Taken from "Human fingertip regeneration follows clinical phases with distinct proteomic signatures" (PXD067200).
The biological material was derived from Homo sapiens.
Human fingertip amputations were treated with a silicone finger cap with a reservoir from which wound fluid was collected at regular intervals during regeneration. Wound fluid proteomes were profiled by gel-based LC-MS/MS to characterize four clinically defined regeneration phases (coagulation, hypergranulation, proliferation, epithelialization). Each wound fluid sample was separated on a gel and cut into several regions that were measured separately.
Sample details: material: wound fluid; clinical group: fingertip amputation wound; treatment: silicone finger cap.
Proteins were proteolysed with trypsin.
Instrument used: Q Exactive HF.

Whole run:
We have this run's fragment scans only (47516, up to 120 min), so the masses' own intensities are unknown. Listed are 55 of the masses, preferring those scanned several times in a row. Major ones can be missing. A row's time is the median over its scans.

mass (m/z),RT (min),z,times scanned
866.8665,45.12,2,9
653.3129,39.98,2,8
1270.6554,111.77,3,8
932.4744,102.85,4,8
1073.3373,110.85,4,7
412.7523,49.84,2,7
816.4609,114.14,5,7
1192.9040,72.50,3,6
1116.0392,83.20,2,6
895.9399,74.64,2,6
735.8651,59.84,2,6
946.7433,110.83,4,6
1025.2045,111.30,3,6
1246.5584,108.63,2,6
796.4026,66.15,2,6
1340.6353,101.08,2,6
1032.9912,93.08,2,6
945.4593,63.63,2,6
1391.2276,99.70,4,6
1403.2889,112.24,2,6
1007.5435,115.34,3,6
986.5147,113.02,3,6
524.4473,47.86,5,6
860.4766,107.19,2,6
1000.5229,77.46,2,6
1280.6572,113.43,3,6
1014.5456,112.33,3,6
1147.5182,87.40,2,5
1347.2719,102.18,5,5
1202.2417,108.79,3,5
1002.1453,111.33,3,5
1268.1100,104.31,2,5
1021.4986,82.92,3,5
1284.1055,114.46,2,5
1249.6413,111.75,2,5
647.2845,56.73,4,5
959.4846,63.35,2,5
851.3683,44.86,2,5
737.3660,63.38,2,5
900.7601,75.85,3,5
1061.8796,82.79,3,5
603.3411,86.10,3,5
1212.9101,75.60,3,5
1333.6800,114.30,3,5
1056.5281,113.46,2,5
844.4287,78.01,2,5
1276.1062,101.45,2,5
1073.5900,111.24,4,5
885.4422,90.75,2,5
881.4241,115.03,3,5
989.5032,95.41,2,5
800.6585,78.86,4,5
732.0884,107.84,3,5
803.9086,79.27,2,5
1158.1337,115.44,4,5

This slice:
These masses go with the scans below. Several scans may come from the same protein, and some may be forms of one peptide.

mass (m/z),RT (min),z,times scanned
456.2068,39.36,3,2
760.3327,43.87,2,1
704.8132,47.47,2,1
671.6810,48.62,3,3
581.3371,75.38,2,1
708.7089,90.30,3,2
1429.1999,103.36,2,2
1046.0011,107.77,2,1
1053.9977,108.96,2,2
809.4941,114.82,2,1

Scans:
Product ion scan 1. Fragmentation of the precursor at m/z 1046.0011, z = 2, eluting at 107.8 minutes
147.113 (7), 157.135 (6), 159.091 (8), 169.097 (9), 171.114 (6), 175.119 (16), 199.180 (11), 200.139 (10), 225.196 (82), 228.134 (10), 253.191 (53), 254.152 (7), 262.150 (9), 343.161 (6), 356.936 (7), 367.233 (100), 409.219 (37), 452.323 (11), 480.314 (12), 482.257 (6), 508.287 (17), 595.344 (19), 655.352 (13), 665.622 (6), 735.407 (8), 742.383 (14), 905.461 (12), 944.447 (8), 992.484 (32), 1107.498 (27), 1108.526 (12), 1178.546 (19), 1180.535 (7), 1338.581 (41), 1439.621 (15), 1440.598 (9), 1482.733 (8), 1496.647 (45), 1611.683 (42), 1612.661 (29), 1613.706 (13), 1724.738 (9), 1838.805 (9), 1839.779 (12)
Best candidate: [Delta:H(2)C(2)]-LLNLDGTC[Carbamidomethyl]ADSYSFVFSR
ID confidence: 85%
Matched peaks:
m/z 175.119: y1
m/z 262.150: y2
m/z 409.219: y3
m/z 508.287: y4
m/z 655.352: y5
m/z 742.383: y6
m/z 905.461: y7
m/z 992.484: y8
m/z 1107.498: y9
m/z 1178.546: y10
m/z 1338.581: y11
m/z 1439.621: y12
m/z 1496.647: y13
m/z 1611.683: y14
m/z 1724.738: y15
m/z 1838.805: y16
m/z 253.191: b2
m/z 367.233: b3
m/z 480.314: b4
m/z 595.344: b5
m/z 735.407: b7-H2O
m/z 225.196: a2
m/z 452.323: a4
m/z 200.139: int LN-CO
m/z 228.134: int LN
m/z 343.161: int NLD

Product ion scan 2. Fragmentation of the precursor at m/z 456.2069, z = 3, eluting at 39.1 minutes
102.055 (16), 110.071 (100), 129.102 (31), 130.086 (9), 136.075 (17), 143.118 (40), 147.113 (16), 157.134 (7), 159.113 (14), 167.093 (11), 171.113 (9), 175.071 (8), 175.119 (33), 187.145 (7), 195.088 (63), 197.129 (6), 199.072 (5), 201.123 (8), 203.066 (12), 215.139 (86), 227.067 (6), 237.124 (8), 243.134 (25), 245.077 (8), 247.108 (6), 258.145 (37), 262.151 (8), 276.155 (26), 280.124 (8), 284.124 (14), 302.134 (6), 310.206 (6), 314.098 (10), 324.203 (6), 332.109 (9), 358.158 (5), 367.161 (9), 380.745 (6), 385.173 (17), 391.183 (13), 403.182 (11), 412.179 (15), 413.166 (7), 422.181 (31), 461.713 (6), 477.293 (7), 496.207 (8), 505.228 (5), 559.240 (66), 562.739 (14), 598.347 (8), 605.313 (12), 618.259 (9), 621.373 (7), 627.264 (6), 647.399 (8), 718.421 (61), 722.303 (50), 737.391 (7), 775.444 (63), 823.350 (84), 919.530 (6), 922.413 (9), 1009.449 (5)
Best candidate: LEDSVTYHC[Carbamidomethyl]SR
ID confidence: 99%
Matched peaks:
m/z 175.119: y1
m/z 262.151: y2
m/z 422.181: y3
m/z 559.240: y4
m/z 280.124: y4++
m/z 722.303: y5
m/z 823.350: y6
m/z 412.179: y6++
m/z 922.413: y7
m/z 461.713: y7++
m/z 1009.449: y8
m/z 505.228: y8++
m/z 562.739: y9++
m/z 627.264: y10++
m/z 243.134: b2
m/z 358.158: b3
m/z 618.259: y10-H2O++
m/z 215.139: a2
m/z 175.071: int DS-CO
m/z 201.123: int VT
m/z 203.066: int DS
m/z 227.067: int ED-H2O
m/z 245.077: int ED
m/z 284.124: int DSV-H2O
m/z 302.134: int DSV
m/z 314.098: int EDS-H2O
m/z 332.109: int EDS
m/z 403.182: int DSVT
m/z 102.055: E immonium
m/z 110.071: H immonium
m/z 136.075: Y immonium

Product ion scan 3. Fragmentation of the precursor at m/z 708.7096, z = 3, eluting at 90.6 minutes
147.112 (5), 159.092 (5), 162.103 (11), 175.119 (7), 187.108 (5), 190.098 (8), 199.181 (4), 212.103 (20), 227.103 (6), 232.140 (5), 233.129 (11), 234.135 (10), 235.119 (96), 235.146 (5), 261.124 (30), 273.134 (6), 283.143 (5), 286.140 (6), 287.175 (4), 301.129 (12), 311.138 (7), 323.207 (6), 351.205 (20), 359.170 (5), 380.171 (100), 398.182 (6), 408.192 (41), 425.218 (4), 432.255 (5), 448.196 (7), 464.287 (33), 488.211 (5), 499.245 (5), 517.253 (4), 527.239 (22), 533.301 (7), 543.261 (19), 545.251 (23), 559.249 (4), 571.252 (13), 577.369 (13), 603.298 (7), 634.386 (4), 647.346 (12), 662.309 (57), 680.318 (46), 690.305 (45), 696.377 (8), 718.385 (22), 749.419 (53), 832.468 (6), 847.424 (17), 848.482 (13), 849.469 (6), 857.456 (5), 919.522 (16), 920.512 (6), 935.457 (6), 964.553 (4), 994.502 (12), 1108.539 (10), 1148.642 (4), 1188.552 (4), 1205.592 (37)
Best candidate: [Delta:H(2)C(2)]-PGGLLLGDVAPNFEANTTVGR
ID confidence: 45%
Matched peaks:
m/z 175.119: y1
m/z 232.140: y2
m/z 432.255: y4
m/z 533.301: y5
m/z 647.346: y6
m/z 718.385: y7
m/z 847.424: y8
m/z 994.502: y9
m/z 1108.539: y10
m/z 1205.592: y11
m/z 603.298: y11++
m/z 351.205: b4
m/z 464.287: b5
m/z 577.369: b6
m/z 634.386: b7
m/z 749.419: b8
m/z 848.482: b9
m/z 919.522: b10
m/z 1188.552: y11-NH3
m/z 323.207: a4
m/z 286.140: int LGD
m/z 359.170: int PNF
m/z 488.211: int PNFE
m/z 559.249: int PNFEA

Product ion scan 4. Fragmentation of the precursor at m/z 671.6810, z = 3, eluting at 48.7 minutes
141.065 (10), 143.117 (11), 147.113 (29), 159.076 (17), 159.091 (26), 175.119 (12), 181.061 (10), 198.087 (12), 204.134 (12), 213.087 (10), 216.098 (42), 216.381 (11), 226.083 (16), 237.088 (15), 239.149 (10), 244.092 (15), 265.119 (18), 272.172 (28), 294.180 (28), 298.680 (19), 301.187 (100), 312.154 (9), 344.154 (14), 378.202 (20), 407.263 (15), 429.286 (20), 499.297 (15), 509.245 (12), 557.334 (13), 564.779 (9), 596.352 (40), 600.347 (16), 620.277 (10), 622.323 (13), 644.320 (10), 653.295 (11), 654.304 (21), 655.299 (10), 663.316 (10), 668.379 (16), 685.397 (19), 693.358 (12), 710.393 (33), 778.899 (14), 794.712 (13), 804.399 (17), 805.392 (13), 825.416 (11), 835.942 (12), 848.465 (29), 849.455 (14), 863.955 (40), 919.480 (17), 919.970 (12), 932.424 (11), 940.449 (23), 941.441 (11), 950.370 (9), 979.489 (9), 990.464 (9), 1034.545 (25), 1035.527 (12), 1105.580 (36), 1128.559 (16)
Best candidate: unknown

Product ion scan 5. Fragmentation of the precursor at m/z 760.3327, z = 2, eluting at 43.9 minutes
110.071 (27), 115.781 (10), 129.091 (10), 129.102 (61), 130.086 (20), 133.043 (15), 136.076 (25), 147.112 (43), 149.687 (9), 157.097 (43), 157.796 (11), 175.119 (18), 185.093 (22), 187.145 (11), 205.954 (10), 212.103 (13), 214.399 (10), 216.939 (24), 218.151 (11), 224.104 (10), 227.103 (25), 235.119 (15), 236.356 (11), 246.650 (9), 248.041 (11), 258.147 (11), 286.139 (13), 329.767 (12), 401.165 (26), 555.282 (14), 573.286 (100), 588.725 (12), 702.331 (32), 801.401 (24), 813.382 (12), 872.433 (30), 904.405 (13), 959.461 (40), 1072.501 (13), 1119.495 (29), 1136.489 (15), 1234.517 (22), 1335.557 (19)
Best candidate: SPTDC[Carbamidomethyl]SAVEPEAEK
ID confidence: 99%
Matched peaks:
m/z 147.112: y1
m/z 573.286: y5
m/z 702.331: y6
m/z 801.401: y7
m/z 872.433: y8
m/z 959.461: y9
m/z 1119.495: y10
m/z 1234.517: y11
m/z 1335.557: y12
m/z 185.093: b2
m/z 286.139: b3
m/z 401.165: b4
m/z 129.102: y1-H2O
m/z 130.086: y1-NH3
m/z 555.282: y5-H2O
m/z 157.097: a2
m/z 258.147: a3
m/z 227.103: int EP
m/z 133.043: C(cam) immonium

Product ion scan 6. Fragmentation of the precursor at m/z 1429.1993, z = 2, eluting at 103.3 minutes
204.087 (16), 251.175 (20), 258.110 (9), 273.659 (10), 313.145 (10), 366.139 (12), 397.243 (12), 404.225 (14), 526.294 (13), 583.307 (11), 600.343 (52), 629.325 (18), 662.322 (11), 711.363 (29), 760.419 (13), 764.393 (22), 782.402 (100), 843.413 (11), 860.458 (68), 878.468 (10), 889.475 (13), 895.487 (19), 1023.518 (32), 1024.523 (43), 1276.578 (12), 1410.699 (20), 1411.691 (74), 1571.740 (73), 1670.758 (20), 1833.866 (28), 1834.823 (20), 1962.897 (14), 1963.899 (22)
Best candidate: [Acetyl]-LLQEGQALEYVC[Carbamidomethyl]PSGFYPYPVQTR
ID confidence: 90%
Matched peaks:
m/z 404.225: y3
m/z 600.343: y5
m/z 860.458: y7
m/z 1023.518: y8
m/z 1411.691: y12
m/z 1571.740: y13
m/z 1833.866: y15
m/z 1962.897: y16
m/z 397.243: b3
m/z 526.294: b4
m/z 583.307: b5
m/z 711.363: b6
m/z 782.402: b7
m/z 895.487: b8
m/z 1024.523: b9
m/z 251.175: b2-H2O
m/z 764.393: b7-H2O
m/z 878.468: b8-NH3
m/z 1670.758: b15-NH3
m/z 258.110: int QE
m/z 1963.899: y16 iso1

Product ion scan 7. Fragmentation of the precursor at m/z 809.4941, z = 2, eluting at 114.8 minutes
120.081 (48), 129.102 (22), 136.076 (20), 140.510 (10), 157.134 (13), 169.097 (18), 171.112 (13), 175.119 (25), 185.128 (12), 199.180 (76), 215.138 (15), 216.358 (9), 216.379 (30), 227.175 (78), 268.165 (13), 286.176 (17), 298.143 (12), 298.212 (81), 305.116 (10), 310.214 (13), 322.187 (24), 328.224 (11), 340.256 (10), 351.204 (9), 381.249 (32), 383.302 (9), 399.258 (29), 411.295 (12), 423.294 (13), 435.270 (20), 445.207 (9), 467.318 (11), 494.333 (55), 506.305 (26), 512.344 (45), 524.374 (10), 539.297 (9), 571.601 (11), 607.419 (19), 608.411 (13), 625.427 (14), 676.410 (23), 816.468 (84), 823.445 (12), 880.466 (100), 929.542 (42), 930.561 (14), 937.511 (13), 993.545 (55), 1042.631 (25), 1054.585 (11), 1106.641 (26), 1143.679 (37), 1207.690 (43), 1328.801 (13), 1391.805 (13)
Best candidate: LIALTLLGM[Oxidation]GLALFR
ID confidence: 99%
Matched peaks:
m/z 175.119: y1
m/z 322.187: y2
m/z 435.270: y3
m/z 506.305: y4
m/z 676.410: y6
m/z 823.445: y7
m/z 880.466: y8
m/z 993.545: y9
m/z 1106.641: y10
m/z 1207.690: y11
m/z 1391.805: y13
m/z 227.175: b2
m/z 298.212: b3
m/z 411.295: b4
m/z 512.344: b5
m/z 625.427: b6
m/z 816.468: y8-CH4SO
m/z 1143.679: y11-CH4SO
m/z 494.333: b5-H2O
m/z 607.419: b6-H2O
m/z 199.180: a2
m/z 383.302: a4
m/z 157.134: int IA-CO
m/z 171.112: int LG
m/z 185.128: int IA
m/z 215.138: int LT
m/z 268.165: int ALT-H2O
m/z 286.176: int ALT
m/z 310.214: int LTL-H2O
m/z 328.224: int LTL
m/z 399.258: int IALT
m/z 120.081: F immonium

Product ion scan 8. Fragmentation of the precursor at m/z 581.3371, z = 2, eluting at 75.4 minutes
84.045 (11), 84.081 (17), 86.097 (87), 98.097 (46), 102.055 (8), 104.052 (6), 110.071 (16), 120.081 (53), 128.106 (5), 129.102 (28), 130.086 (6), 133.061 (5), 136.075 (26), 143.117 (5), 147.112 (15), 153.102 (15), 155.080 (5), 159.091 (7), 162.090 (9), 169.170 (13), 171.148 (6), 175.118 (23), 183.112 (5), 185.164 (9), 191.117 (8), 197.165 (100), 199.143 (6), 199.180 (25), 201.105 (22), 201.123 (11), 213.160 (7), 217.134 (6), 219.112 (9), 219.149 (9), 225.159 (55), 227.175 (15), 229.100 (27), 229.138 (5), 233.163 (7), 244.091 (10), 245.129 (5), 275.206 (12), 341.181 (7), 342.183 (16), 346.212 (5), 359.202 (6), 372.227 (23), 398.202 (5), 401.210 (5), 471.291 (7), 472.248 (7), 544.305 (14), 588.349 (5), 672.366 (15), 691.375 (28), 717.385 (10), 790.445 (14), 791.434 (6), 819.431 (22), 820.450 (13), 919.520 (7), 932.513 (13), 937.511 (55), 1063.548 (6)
Best candidate: [Delta:H(2)C(2)]-VVFVFGPDKK
ID confidence: 80%
Matched peaks:
m/z 147.112: y1
m/z 275.206: y2
m/z 544.305: y5
m/z 691.375: y6
m/z 790.445: y7
m/z 937.511: y8
m/z 225.159: b2
m/z 372.227: b3
m/z 471.291: b4
m/z 129.102: y1-H2O
m/z 130.086: y1-NH3
m/z 98.097: a1
m/z 197.165: a2
m/z 155.080: int GP
m/z 341.181: int PDK
m/z 346.212: int VFV
m/z 398.202: int GPDK
m/z 84.081: K-NH3 immonium
m/z 120.081: F immonium

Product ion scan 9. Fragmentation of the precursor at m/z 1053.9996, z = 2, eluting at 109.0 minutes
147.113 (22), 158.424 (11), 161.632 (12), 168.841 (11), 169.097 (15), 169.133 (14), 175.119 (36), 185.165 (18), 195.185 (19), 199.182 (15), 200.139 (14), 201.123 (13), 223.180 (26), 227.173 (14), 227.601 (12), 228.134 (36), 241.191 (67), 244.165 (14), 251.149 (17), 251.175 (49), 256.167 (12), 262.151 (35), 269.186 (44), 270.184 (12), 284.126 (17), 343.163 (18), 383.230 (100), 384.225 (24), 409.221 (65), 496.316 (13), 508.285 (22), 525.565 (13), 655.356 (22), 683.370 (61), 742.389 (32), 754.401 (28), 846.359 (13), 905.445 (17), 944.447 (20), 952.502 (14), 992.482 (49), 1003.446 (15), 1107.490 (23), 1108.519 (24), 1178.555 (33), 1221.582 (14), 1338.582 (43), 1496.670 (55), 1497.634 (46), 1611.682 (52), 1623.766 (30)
Against scan 1, this peptide measures about 16.00 Da heavier. The peaks in common include that scan's y6, y7, y8, y9, y10, y11, y13 and y14. Moved by the same mass: that scan's b2 to 269.186, b3 to 383.230, b4 to 496.316.
Best candidate: [Acetyl]-LLNLDGTC[Carbamidomethyl]ADSYSFVFSR
ID confidence: 85%
Matched peaks:
m/z 175.119: y1
m/z 262.151: y2
m/z 409.221: y3
m/z 508.285: y4
m/z 655.356: y5
m/z 742.389: y6
m/z 905.445: y7
m/z 992.482: y8
m/z 1107.490: y9
m/z 1178.555: y10
m/z 1338.582: y11
m/z 1496.670: y13
m/z 1611.682: y14
m/z 269.186: b2
m/z 383.230: b3
m/z 496.316: b4
m/z 251.175: b2-H2O
m/z 241.191: a2
m/z 200.139: int LN-CO
m/z 228.134: int LN
m/z 343.163: int NLD

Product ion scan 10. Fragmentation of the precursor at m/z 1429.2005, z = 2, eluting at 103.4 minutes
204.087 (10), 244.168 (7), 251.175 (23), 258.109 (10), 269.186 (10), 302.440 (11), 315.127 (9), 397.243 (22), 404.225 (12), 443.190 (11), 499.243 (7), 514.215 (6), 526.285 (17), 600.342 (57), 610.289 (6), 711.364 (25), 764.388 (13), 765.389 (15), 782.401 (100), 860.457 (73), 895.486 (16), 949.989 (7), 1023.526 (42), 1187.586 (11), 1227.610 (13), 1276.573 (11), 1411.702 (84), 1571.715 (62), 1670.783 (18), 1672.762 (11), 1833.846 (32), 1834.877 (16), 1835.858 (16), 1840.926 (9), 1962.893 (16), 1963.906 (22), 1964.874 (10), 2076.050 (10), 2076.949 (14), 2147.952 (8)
The same precursor as scan 6 and at about the same time. Recurring here: that scan's y3, y5, y7, y8, y12, y13, y15 and y16.
Best candidate: [Acetyl]-LLQEGQALEYVC[Carbamidomethyl]PSGFYPYPVQTR
ID confidence: 90%
Matched peaks:
m/z 404.225: y3
m/z 600.342: y5
m/z 860.457: y7
m/z 1023.526: y8
m/z 1227.610: y10
m/z 1411.702: y12
m/z 1571.715: y13
m/z 1670.783: y14
m/z 1833.846: y15
m/z 1962.893: y16
m/z 269.186: b2
m/z 397.243: b3
m/z 526.285: b4
m/z 711.364: b6
m/z 782.401: b7
m/z 895.486: b8
m/z 1187.586: b10
m/z 1834.877: b16
m/z 251.175: b2-H2O
m/z 764.388: b7-H2O
m/z 2076.949: b18-H2O
m/z 258.109: int QE
m/z 315.127: int QEG
m/z 443.190: int QEGQ
m/z 1963.906: y16 iso1

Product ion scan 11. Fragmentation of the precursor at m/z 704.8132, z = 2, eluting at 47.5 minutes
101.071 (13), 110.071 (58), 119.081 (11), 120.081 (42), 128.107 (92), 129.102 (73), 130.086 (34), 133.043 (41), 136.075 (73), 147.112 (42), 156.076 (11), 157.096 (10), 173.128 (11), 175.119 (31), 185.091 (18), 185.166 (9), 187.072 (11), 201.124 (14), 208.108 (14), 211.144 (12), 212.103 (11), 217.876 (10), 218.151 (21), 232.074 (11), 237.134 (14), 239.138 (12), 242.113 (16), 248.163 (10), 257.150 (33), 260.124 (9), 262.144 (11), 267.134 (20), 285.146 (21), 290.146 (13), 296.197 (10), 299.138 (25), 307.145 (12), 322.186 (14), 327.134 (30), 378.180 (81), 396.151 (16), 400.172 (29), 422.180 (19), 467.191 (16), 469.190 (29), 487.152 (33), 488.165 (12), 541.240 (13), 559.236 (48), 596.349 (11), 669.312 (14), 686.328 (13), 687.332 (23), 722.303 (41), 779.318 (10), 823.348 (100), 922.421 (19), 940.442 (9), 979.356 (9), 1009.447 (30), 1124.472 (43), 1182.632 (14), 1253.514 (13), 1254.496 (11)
Relative to scan 2, this peptide measures about 42.01 Da heavier. The peaks in common include that scan's y1, y3, y4, y5, y6, y7 and y8. Shifted by that mass: scan 2's b2 to 285.146, b3 to 400.172.
Best candidate: [Acetyl]-LEDSVTYHC[Carbamidomethyl]SR
ID confidence: 85%
Matched peaks:
m/z 175.119: y1
m/z 422.180: y3
m/z 559.236: y4
m/z 722.303: y5
m/z 823.348: y6
m/z 922.421: y7
m/z 1009.447: y8
m/z 1124.472: y9
m/z 1253.514: y10
m/z 285.146: b2
m/z 400.172: b3
m/z 687.332: b6
m/z 267.134: b2-H2O
m/z 469.190: b4-H2O
m/z 669.312: b6-H2O
m/z 128.107: a1
m/z 257.150: a2
m/z 173.128: int VT-CO
m/z 201.124: int VT
m/z 110.071: H immonium
m/z 133.043: C(cam) immonium
m/z 136.075: Y immonium

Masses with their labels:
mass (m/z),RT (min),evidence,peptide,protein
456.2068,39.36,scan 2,LEDSVTYHC[Carbamidomethyl]SR,CFB
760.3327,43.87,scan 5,SPTDC[Carbamidomethyl]SAVEPEAEK,HRG
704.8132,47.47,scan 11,[Acetyl]-LEDSVTYHC[Carbamidomethyl]SR,CFB
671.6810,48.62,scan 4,unknown,-
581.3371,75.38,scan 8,[Delta:H(2)C(2)]-VVFVFGPDKK (uncertain),"PRDX6, if the peptide is right"
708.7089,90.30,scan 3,[Delta:H(2)C(2)]-PGGLLLGDVAPNFEANTTVGR (only a guess),"PRDX6, if the peptide is right"
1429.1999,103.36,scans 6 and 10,[Acetyl]-LLQEGQALEYVC[Carbamidomethyl]PSGFYPYPVQTR,CFB
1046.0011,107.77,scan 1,[Delta:H(2)C(2)]-LLNLDGTC[Carbamidomethyl]ADSYSFVFSR,RBP4
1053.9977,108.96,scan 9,[Acetyl]-LLNLDGTC[Carbamidomethyl]ADSYSFVFSR,RBP4
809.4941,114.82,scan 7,LIALTLLGM[Oxidation]GLALFR,PON1

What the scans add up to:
- Scans 2, 6, 10 and 11: 2 peptides of Complement factor B (CFB, P00751). These scans cover residues 51-74 and 183-193 of its 764 residues.